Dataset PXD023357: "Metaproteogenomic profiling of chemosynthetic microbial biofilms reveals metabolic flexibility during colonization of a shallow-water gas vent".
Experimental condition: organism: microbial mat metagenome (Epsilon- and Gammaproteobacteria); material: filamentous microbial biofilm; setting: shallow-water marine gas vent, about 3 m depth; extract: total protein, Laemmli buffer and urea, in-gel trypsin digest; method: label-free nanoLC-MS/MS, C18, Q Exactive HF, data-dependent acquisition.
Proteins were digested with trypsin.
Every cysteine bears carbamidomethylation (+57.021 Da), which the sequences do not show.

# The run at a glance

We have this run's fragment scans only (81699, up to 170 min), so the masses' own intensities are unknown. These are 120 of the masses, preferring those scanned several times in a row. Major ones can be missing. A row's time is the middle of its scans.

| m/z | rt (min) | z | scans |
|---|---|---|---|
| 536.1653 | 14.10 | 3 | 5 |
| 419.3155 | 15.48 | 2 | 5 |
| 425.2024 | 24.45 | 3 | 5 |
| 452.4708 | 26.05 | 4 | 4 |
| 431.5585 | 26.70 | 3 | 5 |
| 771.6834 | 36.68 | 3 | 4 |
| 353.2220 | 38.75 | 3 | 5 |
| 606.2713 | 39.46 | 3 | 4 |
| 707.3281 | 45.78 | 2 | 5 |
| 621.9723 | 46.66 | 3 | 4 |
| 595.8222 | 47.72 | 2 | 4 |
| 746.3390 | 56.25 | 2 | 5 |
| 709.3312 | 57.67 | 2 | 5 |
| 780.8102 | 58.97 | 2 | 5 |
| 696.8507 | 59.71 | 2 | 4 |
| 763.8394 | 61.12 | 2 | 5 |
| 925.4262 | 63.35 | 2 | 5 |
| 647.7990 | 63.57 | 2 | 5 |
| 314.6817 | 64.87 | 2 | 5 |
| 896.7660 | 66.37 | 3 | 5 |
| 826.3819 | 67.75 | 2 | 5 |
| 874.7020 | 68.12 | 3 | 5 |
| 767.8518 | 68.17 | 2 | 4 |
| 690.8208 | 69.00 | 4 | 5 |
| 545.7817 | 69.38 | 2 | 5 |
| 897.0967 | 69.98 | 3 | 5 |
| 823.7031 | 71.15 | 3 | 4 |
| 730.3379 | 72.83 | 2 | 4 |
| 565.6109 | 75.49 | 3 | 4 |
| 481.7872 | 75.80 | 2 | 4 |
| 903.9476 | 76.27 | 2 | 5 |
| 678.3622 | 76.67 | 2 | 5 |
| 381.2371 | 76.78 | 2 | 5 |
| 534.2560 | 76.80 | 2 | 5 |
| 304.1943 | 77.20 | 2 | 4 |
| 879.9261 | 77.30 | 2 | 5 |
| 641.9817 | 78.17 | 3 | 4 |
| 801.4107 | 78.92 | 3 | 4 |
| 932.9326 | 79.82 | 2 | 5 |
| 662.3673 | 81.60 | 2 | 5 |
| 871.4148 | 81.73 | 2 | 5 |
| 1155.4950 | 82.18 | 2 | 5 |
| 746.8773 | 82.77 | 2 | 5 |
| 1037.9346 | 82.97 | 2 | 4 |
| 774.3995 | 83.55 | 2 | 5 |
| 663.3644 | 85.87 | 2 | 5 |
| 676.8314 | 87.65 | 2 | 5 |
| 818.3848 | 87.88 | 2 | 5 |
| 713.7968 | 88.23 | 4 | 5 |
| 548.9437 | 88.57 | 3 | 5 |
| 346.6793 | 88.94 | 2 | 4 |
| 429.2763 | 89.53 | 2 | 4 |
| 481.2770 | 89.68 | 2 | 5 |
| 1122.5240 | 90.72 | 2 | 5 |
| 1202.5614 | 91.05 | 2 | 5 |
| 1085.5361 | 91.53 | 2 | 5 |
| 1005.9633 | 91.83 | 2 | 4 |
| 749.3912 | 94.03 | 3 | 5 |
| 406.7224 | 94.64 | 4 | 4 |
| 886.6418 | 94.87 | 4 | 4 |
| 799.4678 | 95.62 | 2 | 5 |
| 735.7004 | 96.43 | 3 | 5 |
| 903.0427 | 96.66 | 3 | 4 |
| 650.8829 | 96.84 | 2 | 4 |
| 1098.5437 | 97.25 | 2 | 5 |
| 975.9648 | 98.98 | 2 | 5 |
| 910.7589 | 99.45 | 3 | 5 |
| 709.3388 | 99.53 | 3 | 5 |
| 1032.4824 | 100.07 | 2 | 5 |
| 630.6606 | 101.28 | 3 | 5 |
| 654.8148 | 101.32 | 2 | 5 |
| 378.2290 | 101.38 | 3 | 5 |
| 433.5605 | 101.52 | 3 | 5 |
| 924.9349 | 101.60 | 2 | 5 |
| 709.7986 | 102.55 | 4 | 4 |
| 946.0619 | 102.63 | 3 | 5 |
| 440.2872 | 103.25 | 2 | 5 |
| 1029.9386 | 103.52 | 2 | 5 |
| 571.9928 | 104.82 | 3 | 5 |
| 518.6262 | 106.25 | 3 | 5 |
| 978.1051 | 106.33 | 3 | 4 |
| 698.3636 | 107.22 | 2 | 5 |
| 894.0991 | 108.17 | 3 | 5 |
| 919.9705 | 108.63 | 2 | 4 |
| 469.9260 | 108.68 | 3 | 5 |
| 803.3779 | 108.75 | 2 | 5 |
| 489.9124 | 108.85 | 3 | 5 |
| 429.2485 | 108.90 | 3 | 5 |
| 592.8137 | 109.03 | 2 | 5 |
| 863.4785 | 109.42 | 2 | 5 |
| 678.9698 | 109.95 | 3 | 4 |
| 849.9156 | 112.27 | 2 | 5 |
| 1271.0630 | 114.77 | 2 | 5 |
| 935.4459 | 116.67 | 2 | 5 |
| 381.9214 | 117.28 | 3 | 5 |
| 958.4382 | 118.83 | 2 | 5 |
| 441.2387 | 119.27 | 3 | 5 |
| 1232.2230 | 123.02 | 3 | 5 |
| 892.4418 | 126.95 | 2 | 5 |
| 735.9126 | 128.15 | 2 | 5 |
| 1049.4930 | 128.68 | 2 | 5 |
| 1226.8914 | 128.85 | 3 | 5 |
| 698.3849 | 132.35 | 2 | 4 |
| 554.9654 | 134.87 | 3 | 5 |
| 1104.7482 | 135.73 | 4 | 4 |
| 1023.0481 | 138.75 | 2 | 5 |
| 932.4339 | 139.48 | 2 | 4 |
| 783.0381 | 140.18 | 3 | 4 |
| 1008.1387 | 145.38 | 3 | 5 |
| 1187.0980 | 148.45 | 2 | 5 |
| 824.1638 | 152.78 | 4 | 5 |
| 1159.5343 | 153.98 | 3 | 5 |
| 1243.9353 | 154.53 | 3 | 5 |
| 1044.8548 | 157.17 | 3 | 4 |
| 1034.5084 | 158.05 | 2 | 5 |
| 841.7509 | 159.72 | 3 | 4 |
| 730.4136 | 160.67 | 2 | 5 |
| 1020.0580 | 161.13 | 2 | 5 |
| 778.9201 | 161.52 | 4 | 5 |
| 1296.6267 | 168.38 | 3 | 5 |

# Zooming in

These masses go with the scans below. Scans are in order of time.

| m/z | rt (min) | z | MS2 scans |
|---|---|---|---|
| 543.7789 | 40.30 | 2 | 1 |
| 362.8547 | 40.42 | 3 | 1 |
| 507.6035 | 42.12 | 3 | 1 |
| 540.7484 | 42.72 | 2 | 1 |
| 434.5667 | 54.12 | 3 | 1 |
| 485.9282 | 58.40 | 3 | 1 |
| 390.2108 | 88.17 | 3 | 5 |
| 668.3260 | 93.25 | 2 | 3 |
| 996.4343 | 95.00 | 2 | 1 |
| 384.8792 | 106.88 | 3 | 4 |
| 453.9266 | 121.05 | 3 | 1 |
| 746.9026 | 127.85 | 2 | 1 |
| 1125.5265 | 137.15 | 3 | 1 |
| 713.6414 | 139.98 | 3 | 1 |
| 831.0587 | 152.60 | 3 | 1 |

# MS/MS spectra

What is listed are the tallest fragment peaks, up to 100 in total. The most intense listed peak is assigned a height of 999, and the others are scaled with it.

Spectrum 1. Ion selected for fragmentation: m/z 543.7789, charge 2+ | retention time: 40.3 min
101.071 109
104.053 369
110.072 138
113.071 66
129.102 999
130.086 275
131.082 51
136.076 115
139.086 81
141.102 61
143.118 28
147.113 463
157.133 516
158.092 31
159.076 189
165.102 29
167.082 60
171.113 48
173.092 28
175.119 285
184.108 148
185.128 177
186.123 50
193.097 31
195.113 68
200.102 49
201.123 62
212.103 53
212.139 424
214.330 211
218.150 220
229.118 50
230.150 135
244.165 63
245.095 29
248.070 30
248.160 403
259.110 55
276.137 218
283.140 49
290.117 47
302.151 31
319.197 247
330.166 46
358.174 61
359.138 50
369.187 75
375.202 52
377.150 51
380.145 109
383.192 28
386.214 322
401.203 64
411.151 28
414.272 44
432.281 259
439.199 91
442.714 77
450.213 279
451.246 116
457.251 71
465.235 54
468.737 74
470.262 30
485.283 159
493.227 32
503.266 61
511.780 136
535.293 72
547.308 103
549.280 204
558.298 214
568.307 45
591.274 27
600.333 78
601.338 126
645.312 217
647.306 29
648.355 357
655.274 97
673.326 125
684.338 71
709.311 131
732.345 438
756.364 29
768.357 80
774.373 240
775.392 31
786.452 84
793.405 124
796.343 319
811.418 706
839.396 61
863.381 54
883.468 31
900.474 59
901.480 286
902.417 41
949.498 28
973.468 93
Best hit: M[+15.9949]KYTDIATK
Confidence in the match: 99%
Not ruled out: none in contention
Fragment assignments:
147.113 → y1
248.160 → y2
319.197 → y3
432.281 → y4
547.308 → y5
648.355 → y6
811.418 → y7
470.262 → y8^2+
276.137 → b2
439.199 → b3
655.274 → b5
768.357 → b6
839.396 → b7
129.102 → y1-H2O
130.086 → y1-NH3
230.150 → y2-H2O
414.272 → y4-H2O
793.405 → y7-H2O
212.139 → b2-CH4SO
259.110 → b2-NH3
375.202 → b3-CH4SO
591.274 → b5-CH4SO
775.392 → b7-CH4SO
511.780 → prec-CH4SO^2+
330.166 → int. TDI
380.145 → int. YTD
401.203 → int. TDIA
493.227 → int. YTDI
104.053 → immonium M
136.076 → immonium Y

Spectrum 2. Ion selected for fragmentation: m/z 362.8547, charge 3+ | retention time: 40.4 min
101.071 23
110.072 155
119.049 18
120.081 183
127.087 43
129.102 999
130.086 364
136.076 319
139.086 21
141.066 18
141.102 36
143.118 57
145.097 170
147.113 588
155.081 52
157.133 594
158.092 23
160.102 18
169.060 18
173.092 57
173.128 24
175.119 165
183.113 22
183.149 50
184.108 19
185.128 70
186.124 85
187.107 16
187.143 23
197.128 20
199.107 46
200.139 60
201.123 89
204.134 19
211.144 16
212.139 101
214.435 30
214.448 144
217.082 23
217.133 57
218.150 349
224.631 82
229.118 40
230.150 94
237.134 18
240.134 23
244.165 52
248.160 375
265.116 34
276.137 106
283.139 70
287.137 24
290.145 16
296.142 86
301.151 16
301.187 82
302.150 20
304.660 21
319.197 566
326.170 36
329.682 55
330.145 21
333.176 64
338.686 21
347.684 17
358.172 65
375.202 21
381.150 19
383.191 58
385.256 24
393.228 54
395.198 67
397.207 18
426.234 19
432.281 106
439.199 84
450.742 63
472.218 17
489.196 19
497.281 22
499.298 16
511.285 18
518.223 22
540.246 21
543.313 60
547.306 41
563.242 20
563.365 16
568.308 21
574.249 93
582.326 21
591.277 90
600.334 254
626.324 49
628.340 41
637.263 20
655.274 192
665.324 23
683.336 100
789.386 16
The same neutral mass as scan 1, at another charge and at about the same time. Recurring here: scan 1's b2, b3, b5, y1, y2, y3, y4 and y5.
Best hit: M[+15.9949]KYTDIATK
Confidence in the match: 99%
Not ruled out: none in contention
Fragment assignments:
147.113 → y1
248.160 → y2
319.197 → y3
160.102 → y3^2+
432.281 → y4
547.306 → y5
276.137 → b2
439.199 → b3
540.246 → b4
655.274 → b5
129.102 → y1-H2O
130.086 → y1-NH3
230.150 → y2-H2O
301.187 → y3-H2O
397.207 → y7-H2O^2+
212.139 → b2-CH4SO
375.202 → b3-CH4SO
591.277 → b5-CH4SO
637.263 → b5-H2O
136.076 → immonium Y

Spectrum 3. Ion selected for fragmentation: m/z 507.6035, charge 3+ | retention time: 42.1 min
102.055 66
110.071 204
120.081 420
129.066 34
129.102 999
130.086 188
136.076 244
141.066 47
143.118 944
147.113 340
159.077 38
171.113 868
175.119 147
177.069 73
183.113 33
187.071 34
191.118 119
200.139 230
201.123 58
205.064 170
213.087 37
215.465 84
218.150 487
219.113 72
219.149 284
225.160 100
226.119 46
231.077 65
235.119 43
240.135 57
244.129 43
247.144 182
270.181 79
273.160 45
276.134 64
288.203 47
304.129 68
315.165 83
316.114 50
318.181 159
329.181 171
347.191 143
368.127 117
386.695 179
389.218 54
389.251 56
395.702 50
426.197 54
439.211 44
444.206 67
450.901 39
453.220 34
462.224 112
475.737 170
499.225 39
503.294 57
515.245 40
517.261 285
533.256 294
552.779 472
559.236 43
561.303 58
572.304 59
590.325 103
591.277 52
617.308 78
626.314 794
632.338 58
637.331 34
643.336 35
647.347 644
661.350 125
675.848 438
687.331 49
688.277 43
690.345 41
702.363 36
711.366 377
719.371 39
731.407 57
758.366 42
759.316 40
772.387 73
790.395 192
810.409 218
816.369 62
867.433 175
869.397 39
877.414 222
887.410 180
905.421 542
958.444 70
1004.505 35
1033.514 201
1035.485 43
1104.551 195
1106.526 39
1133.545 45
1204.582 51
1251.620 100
Best hit: VAVFAKDEKADEAK
Confidence in the match: 99%
Not ruled out: none in contention
Fragment assignments:
147.113 → y1
218.150 → y2
347.191 → y3
462.224 → y4
533.256 → y5
661.350 → y6
790.395 → y7
395.702 → y7^2+
905.421 → y8
1033.514 → y9
517.261 → y9^2+
1104.551 → y10
552.779 → y10^2+
1251.620 → y11
626.314 → y11^2+
675.848 → y12^2+
450.901 → y12^3+
711.366 → y13^2+
171.113 → b2
270.181 → b3
731.407 → b7
129.102 → y1-H2O
130.086 → y1-NH3
200.139 → y2-H2O
201.123 → y2-NH3
329.181 → y3-H2O
444.206 → y4-H2O
515.245 → y5-H2O
643.336 → y6-H2O
772.387 → y7-H2O
386.695 → y7-H2O^2+
887.410 → y8-H2O
617.308 → y11-H2O^2+
702.363 → y13-H2O^2+
143.118 → a2
159.077 → int. AD-CO
187.071 → int. AD
191.118 → int. FA-CO
219.113 → int. FA
219.149 → int. VF-CO
244.129 → int. KD
247.144 → int. VF
315.165 → int. AKD
316.114 → int. ADE
318.181 → int. AVF
389.218 → int. AVFA
102.055 → immonium E
120.081 → immonium F

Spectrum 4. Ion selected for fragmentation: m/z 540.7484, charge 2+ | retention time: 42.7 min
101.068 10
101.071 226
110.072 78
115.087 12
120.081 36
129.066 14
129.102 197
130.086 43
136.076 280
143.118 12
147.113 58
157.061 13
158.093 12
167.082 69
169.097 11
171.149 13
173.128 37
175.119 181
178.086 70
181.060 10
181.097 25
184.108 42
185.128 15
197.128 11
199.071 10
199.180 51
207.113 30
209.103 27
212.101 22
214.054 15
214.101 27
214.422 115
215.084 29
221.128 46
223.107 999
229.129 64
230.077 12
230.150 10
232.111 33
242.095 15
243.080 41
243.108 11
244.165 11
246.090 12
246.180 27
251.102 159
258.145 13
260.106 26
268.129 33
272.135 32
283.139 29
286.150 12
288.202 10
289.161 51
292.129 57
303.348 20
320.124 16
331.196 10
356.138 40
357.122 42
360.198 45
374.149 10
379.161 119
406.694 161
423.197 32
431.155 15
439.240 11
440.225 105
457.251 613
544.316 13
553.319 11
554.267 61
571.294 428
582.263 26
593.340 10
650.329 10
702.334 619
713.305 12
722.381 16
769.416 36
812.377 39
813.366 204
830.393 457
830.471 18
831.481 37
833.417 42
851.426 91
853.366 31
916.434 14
Best hit: SYQMNPANR
Confidence in the match: 99%
Not ruled out: none in contention
Fragment assignments:
175.119 → y1
289.161 → y2
360.198 → y3
457.251 → y4
229.129 → y4^2+
571.294 → y5
286.150 → y5^2+
702.334 → y6
830.393 → y7
251.102 → b2
379.161 → b3
158.093 → y1-NH3
272.135 → y2-NH3
439.240 → y4-H2O
440.225 → y4-NH3
554.267 → y5-NH3
813.366 → y7-NH3
223.107 → a2
169.097 → int. PA
184.108 → int. NP-CO
212.101 → int. NP
232.111 → int. QM-CO
246.090 → int. MN
260.106 → int. QM
283.139 → int. NPA
292.129 → int. YQ
374.149 → int. QMN
101.071 → immonium Q
136.076 → immonium Y

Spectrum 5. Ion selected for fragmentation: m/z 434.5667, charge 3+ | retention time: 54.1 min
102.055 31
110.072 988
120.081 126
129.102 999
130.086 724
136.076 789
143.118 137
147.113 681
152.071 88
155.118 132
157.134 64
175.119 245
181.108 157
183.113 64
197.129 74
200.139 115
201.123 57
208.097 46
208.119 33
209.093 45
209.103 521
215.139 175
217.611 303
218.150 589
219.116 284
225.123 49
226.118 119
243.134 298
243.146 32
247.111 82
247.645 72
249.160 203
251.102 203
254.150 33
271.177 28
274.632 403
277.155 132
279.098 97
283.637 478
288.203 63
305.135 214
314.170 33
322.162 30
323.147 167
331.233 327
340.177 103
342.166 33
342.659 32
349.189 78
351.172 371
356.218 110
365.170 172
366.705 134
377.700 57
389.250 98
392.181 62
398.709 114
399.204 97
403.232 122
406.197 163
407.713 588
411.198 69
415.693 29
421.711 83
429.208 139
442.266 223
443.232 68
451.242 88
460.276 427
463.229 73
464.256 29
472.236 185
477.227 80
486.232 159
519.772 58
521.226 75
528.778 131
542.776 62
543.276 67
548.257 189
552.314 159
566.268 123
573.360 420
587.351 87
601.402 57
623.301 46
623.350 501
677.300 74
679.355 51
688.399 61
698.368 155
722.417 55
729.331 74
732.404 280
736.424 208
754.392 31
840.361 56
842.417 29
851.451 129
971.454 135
Best hit: DKKATFIELAK, carrying a potassium ion in place of a proton (+37.956 Da) at an undetermined site
Confidence in the match: 90%
Not ruled out: none in contention
Fragment assignments:
147.113 → y1
218.150 → y2
331.233 → y3
460.276 → y4
573.360 → y5
729.331 → b6
365.170 → b6^2+
842.417 → b7
421.711 → b7^2+
971.454 → b8
486.232 → b8^2+
542.776 → b9^2+
129.102 → y1-H2O
130.086 → y1-NH3
200.139 → y2-H2O
201.123 → y2-NH3
442.266 → y4-H2O
477.227 → b8-H2O^2+
314.170 → int. ELA
356.218 → int. IEL
102.055 → immonium E
120.081 → immonium F
543.276 → b9^2+ isotope

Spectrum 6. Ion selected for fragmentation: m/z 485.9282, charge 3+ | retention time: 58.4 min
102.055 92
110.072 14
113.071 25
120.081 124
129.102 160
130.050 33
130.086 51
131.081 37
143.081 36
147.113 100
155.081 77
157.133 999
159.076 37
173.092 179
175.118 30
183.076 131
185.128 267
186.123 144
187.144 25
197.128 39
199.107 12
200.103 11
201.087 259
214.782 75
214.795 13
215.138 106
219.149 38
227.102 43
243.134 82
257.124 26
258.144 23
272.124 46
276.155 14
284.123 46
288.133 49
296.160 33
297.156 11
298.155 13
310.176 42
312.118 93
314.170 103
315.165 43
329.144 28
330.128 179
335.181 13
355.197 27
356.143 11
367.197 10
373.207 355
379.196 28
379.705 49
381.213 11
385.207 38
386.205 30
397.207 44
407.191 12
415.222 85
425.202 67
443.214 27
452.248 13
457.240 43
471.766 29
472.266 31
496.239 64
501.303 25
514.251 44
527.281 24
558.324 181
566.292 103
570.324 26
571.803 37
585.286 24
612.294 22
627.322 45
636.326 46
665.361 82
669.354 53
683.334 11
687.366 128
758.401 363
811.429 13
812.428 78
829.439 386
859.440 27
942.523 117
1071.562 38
Best hit: AIEAELAAEGKPEK
Confidence in the match: 99%
Not ruled out: none in contention
Fragment assignments:
147.113 → y1
276.155 → y2
373.207 → y3
501.303 → y4
558.324 → y5
687.366 → y6
758.401 → y7
379.705 → y7^2+
829.439 → y8
415.222 → y8^2+
942.523 → y9
471.766 → y9^2+
1071.562 → y10
571.803 → y11^2+
636.326 → y12^2+
185.128 → b2
314.170 → b3
385.207 → b4
514.251 → b5
129.102 → y1-H2O
130.086 → y1-NH3
258.144 → y2-H2O
355.197 → y3-H2O
669.354 → y6-H2O
335.181 → y6-H2O^2+
811.429 → y8-H2O
527.281 → y10-H2O^2+
627.322 → y12-H2O^2+
296.160 → b3-H2O
367.197 → b4-H2O
496.239 → b5-H2O
157.133 → a2
143.081 → int. AA
173.092 → int. EA-CO
183.076 → int. EA-H2O
186.123 → int. GK
199.107 → int. PE-CO
201.087 → int. EA
215.138 → int. IE-CO
227.102 → int. PE
243.134 → int. IE
272.124 → int. AAE
297.156 → int. EGK-H2O
312.118 → int. EAE-H2O
315.165 → int. EGK
329.144 → int. AAEG
330.128 → int. EAE
386.205 → int. AEGK
443.214 → int. IEAE
102.055 → immonium E
472.266 → y9^2+ isotope

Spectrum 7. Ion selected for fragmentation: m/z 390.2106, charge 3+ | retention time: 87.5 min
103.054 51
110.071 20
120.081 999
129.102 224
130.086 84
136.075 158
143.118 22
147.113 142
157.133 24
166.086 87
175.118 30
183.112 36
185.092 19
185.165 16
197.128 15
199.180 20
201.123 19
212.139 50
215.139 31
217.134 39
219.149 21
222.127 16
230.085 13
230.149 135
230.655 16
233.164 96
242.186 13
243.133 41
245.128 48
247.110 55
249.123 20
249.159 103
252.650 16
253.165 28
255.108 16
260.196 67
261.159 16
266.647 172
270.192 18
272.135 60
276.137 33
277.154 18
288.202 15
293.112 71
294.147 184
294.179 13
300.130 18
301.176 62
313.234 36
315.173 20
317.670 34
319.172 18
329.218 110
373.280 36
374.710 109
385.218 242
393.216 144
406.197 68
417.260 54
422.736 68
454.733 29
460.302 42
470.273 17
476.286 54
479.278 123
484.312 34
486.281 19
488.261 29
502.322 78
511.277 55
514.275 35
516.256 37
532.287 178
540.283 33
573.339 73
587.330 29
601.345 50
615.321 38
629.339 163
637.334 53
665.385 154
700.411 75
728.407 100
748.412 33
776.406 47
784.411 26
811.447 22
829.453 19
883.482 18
Best hit: FLRDPFVM[+15.9949]K
Confidence in the match: 99%
Not ruled out: none in contention
Fragment assignments:
147.113 → y1
294.147 → y2
393.216 → y3
540.283 → y4
637.334 → y5
319.172 → y5^2+
454.733 → y7^2+
511.277 → y8^2+
261.159 → b2
417.260 → b3
532.287 → b4
266.647 → b4^2+
629.339 → b5
315.173 → b5^2+
776.406 → b6
129.102 → y1-H2O
130.086 → y1-NH3
230.149 → y2-CH4SO
276.137 → y2-H2O
329.218 → y3-CH4SO
476.286 → y4-CH4SO
573.339 → y5-CH4SO
422.736 → y7-CH4SO^2+
479.278 → y8-CH4SO^2+
514.275 → b4-H2O
233.164 → a2
601.345 → a5
748.412 → a6
217.134 → int. PF-CO
245.128 → int. PF
247.110 → int. VM[+15.9949]
270.192 → int. LR
272.135 → int. RD
385.218 → int. LRD
516.256 → int. RDPF
120.081 → immonium F

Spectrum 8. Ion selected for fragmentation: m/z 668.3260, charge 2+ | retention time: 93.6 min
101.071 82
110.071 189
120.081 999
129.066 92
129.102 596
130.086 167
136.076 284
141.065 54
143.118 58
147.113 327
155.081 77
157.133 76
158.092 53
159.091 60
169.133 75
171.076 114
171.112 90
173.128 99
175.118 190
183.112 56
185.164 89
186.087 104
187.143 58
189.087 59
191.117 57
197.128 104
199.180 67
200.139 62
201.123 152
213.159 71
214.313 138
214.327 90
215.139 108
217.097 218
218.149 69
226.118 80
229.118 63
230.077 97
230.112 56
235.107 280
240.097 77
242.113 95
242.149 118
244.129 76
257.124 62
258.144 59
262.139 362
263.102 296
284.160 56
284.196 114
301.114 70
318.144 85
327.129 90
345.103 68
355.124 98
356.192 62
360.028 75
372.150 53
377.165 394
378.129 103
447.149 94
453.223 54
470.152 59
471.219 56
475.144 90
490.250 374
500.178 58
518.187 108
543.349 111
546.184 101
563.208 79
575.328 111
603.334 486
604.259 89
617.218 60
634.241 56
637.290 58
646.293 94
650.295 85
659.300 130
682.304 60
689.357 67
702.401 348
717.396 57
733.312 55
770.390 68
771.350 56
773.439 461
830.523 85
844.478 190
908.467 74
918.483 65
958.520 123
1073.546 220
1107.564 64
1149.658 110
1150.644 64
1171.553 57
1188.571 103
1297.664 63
Best hit: FDDNAAVIIDDK
Confidence in the match: 99%
Not ruled out: none in contention
Fragment assignments:
147.113 → y1
262.139 → y2
377.165 → y3
490.250 → y4
603.334 → y5
702.401 → y6
773.439 → y7
844.478 → y8
958.520 → y9
1073.546 → y10
1188.571 → y11
263.102 → b2
378.129 → b3
563.208 → b5
634.241 → b6
733.312 → b7
129.102 → y1-H2O
130.086 → y1-NH3
244.129 → y2-H2O
1171.553 → y11-NH3
475.144 → b4-NH3
546.184 → b5-NH3
617.218 → b6-NH3
235.107 → a2
143.118 → int. AV-CO
158.092 → int. NA-CO
171.112 → int. AV
185.164 → int. VI-CO
186.087 → int. NA
201.123 → int. ID-CO
213.159 → int. VI
229.118 → int. ID
230.077 → int. DN
242.149 → int. AAV
257.124 → int. NAA
284.196 → int. AVI
301.114 → int. DNA
345.103 → int. DDN
356.192 → int. NAAV
372.150 → int. DNAA
120.081 → immonium F

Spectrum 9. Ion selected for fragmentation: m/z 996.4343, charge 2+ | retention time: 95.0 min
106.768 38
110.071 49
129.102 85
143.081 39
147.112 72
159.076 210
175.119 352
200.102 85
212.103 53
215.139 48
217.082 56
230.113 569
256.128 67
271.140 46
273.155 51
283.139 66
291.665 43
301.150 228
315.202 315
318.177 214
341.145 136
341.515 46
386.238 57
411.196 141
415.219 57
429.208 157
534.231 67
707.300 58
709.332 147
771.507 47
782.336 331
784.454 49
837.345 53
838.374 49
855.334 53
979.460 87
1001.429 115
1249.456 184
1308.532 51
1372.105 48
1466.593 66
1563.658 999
Best hit: TGAAQPGTCFYECYAPAK
Confidence in the match: 99%
Not ruled out: none in contention
Fragment assignments:
147.112 → y1
315.202 → y3
386.238 → y4
709.332 → y6
838.374 → y7
1001.429 → y8
1308.532 → y10
1466.593 → y12
1563.658 → y13
782.336 → y13^2+
159.076 → b2
230.113 → b3
301.150 → b4
429.208 → b5
129.102 → y1-H2O
212.103 → b3-H2O
283.139 → b4-H2O
411.196 → b5-H2O
273.155 → a4
143.081 → int. AA
200.102 → int. AQ
256.128 → int. PGT
271.140 → int. AAQ

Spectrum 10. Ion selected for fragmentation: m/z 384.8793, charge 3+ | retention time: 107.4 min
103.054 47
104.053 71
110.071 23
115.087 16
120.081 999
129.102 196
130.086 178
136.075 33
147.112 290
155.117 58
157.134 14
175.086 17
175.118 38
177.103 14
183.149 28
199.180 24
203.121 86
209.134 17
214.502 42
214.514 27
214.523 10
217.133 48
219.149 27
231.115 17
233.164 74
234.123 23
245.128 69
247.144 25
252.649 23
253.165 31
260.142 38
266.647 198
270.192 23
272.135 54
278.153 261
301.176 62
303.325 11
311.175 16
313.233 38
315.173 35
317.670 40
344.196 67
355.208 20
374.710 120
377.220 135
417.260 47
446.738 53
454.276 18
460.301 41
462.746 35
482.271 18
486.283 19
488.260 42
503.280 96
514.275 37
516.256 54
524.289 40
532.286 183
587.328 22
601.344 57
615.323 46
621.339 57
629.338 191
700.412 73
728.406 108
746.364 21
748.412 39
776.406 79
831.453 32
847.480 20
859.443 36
Relative to scan 7, the neutral mass is about 15.99 Da lighter. Shared peaks include that scan's b3, b4, b4^2+, b5, b5^2+, b6 and y1. Shifted by that mass, divided by the ion's charge: scan 7's y2 to 278.153, y3 to 377.220, y4 to 524.289, y5 to 621.339, y5^2+ to 311.175.
Best hit: FLRDPFVMK
Confidence in the match: 99%
Not ruled out: none in contention
Fragment assignments:
147.112 → y1
278.153 → y2
377.220 → y3
524.289 → y4
621.339 → y5
311.175 → y5^2+
446.738 → y7^2+
503.280 → y8^2+
417.260 → b3
209.134 → b3^2+
532.286 → b4
266.647 → b4^2+
629.338 → b5
315.173 → b5^2+
776.406 → b6
129.102 → y1-H2O
130.086 → y1-NH3
260.142 → y2-H2O
514.275 → b4-H2O
233.164 → a2
601.344 → a5
748.412 → a6
203.121 → int. VM-CO
217.133 → int. PF-CO
219.149 → int. FV-CO
231.115 → int. VM
245.128 → int. PF
247.144 → int. FV
270.192 → int. LR
272.135 → int. RD
344.196 → int. PFV
482.271 → int. LRDP
516.256 → int. RDPF
104.053 → immonium M
120.081 → immonium F

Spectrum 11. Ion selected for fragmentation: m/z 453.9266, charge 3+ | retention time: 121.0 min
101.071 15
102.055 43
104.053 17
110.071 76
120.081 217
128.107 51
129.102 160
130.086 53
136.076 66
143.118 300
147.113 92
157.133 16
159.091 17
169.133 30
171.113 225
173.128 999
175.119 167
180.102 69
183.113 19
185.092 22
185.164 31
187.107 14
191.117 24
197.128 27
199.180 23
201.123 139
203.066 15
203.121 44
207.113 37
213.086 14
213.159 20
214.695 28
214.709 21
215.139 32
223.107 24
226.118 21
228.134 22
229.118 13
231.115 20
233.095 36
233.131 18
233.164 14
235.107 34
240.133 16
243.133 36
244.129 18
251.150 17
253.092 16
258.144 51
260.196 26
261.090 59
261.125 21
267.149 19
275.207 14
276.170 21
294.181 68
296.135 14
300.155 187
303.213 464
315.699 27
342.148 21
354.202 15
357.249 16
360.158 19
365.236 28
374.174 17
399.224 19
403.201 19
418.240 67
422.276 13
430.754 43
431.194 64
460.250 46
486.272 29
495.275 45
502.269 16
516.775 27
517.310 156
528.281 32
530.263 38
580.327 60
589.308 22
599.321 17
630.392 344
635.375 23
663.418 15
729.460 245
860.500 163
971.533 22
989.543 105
Best hit: unidentified

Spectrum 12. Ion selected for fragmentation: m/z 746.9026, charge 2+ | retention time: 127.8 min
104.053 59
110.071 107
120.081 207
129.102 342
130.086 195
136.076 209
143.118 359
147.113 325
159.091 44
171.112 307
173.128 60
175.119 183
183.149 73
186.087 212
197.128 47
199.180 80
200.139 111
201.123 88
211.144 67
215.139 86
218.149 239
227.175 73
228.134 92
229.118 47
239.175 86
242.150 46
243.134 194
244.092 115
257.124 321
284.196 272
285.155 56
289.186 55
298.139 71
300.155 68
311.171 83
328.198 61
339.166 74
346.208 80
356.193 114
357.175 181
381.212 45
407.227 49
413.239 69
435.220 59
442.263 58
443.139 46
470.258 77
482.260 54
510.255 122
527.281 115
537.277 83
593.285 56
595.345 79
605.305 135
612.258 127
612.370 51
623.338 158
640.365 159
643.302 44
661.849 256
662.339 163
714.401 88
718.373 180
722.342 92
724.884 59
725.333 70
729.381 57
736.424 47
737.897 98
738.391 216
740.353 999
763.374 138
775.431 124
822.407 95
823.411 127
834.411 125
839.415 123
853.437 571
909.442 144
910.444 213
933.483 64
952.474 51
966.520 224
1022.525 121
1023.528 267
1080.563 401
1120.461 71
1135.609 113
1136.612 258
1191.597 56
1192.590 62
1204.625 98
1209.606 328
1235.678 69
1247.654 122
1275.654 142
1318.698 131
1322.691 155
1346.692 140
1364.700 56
Best hit: no peptide assigned

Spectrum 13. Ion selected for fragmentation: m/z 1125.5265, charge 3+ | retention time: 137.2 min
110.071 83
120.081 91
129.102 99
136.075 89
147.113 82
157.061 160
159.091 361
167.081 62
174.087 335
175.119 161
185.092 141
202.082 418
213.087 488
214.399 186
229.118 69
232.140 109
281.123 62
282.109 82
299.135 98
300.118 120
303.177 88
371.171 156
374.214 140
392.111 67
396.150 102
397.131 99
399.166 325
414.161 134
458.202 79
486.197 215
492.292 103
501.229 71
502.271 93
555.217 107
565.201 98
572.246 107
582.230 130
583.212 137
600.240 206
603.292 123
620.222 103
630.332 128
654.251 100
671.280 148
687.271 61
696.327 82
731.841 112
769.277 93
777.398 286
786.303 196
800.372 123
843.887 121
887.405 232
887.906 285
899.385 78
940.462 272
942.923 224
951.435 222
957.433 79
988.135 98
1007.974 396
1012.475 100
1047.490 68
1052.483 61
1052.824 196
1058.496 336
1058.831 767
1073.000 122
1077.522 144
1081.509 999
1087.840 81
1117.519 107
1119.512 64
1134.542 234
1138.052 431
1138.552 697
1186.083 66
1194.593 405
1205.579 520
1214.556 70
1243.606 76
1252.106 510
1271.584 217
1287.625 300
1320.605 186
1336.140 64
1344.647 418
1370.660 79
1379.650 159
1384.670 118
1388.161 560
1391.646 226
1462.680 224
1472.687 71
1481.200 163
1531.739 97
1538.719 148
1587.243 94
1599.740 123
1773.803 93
Best hit: NSPDWSNADLIFLQSSHAADAGHYFQQAAGR
Confidence in the match: 99%
Not ruled out: none in contention
Fragment assignments:
175.119 → y1
232.140 → y2
303.177 → y3
374.214 → y4
502.271 → y5
630.332 → y6
777.398 → y7
940.462 → y8
1077.522 → y9
1134.542 → y10
1205.579 → y11
603.292 → y11^2+
1320.605 → y12
1391.646 → y13
696.327 → y13^2+
1462.680 → y14
731.841 → y14^2+
1599.740 → y15
800.372 → y15^2+
843.887 → y16^2+
1773.803 → y17
887.405 → y17^2+
951.435 → y18^2+
1007.974 → y19^2+
1081.509 → y20^2+
1138.052 → y21^2+
1194.593 → y22^2+
1252.106 → y23^2+
1287.625 → y24^2+
1344.647 → y25^2+
1388.161 → y26^2+
1481.200 → y27^2+
1538.719 → y28^2+
1587.243 → y29^2+
1058.496 → y29^3+
202.082 → b2
299.135 → b3
414.161 → b4
600.240 → b5
687.271 → b6
1117.519 → y10-NH3
942.923 → y18-NH3^2+
1073.000 → y20-NH3^2+
1186.083 → y22-NH3^2+
1336.140 → y25-NH3^2+
1379.650 → y26-NH3^2+
1472.687 → y27-NH3^2+
281.123 → b3-H2O
282.109 → b3-NH3
396.150 → b4-H2O
397.131 → b4-NH3
582.230 → b5-H2O
583.212 → b5-NH3
174.087 → a2
572.246 → a5
1119.512 → prec-H2O^3+
167.081 → int. SP-H2O
185.092 → int. SP
213.087 → int. PD
229.118 → int. DL
300.118 → int. SPD
399.166 → int. PDW
486.197 → int. SPDW
671.280 → int. PDWSNA
110.071 → immonium H
120.081 → immonium F
136.075 → immonium Y
159.091 → immonium W
887.906 → y17^2+ isotope
1058.831 → y29^3+ isotope
1138.552 → y21^2+ isotope

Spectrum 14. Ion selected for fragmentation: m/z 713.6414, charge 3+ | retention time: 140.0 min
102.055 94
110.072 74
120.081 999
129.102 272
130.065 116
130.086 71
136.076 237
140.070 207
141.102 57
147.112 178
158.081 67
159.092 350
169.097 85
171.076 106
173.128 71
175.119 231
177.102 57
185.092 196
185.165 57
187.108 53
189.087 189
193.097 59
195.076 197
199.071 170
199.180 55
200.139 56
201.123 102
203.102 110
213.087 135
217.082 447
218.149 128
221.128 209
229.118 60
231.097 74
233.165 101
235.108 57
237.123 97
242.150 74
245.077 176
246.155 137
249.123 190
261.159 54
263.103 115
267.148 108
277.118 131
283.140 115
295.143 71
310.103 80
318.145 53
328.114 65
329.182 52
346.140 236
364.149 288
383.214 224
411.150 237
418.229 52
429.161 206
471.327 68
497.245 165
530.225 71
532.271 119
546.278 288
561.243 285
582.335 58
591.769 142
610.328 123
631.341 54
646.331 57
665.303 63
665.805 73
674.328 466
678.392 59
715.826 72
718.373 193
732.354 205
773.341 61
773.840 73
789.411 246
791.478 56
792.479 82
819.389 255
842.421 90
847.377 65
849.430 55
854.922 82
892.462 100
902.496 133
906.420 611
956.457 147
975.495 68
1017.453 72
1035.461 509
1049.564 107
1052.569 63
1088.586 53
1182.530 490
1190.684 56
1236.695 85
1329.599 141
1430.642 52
Best hit: ETDTFDTFFESSWYHAR
Confidence in the match: 99%
Not ruled out: none in contention
Fragment assignments:
175.119 → y1
246.155 → y2
383.214 → y3
546.278 → y4
732.354 → y5
819.389 → y6
906.420 → y7
1035.461 → y8
1182.530 → y9
591.769 → y9^2+
1329.599 → y10
665.303 → y10^2+
1430.642 → y11
715.826 → y11^2+
773.341 → y12^2+
231.097 → b2
1017.453 → y8-H2O
213.087 → b2-H2O
328.114 → b3-H2O
429.161 → b4-H2O
102.055 → a1
203.102 → a2
346.140 → int. DTF-H2O
364.149 → int. DTF
110.072 → immonium H
120.081 → immonium F
136.076 → immonium Y
159.092 → immonium W
665.805 → y10^2+ isotope
773.840 → y12^2+ isotope

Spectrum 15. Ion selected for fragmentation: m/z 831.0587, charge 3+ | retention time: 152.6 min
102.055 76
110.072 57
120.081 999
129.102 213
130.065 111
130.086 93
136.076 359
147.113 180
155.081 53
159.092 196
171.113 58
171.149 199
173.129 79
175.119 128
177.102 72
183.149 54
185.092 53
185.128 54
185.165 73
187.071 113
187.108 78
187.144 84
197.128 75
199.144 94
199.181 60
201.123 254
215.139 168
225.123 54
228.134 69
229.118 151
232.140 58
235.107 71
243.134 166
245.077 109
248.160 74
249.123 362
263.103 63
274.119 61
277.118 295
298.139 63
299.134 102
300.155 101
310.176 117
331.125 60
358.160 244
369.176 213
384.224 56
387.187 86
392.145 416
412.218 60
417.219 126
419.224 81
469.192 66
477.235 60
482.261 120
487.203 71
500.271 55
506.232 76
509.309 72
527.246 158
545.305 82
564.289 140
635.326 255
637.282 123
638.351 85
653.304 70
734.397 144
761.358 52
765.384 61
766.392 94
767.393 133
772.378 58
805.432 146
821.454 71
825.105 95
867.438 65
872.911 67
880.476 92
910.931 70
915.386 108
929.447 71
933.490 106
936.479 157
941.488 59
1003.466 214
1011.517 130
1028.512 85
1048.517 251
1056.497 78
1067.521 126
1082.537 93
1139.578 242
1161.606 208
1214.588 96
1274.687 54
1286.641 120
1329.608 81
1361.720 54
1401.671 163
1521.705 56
Best hit: FEDIEIEDVDFGAMLEESFKK
Confidence in the match: 99%
Not ruled out: none in contention
Fragment assignments:
147.113 → y1
509.309 → y4
638.351 → y5
767.393 → y6
880.476 → y7
1011.517 → y8
1139.578 → y10
1286.641 → y11
1401.671 → y12
872.911 → y15^2+
929.447 → y16^2+
277.118 → b2
392.145 → b3
129.102 → y1-H2O
130.086 → y1-NH3
249.123 → a2
358.160 → int. EDI
487.203 → int. EDIE
102.055 → immonium E
120.081 → immonium F
Another precursor seems to contribute: IGYDFMDYLGAELR/2 at m/z 831.90, with b2 171.113, y1 175.119, y5 545.305, y7 821.454, y8 936.479, y9 1067.521, y10 1214.588, y11 1329.608

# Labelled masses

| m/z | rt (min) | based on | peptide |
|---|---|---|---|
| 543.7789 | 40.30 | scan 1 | M[+15.9949]KYTDIATK |
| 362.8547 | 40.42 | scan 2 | M[+15.9949]KYTDIATK |
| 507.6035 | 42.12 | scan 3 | VAVFAKDEKADEAK |
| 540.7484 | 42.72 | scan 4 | SYQMNPANR |
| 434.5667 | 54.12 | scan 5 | DKKATFIELAK with a potassium ion in place of a proton (+37.956 Da); the site is not settled |
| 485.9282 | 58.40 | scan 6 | AIEAELAAEGKPEK |
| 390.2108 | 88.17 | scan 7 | FLRDPFVM[+15.9949]K |
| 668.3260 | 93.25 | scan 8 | FDDNAAVIIDDK |
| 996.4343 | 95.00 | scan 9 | TGAAQPGTCFYECYAPAK |
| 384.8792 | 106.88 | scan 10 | FLRDPFVMK |
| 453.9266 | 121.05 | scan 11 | unlabelled |
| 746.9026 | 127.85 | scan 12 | unlabelled |
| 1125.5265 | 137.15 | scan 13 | NSPDWSNADLIFLQSSHAADAGHYFQQAAGR |
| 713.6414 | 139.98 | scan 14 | ETDTFDTFFESSWYHAR |
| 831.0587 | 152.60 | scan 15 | FEDIEIEDVDFGAMLEESFKK |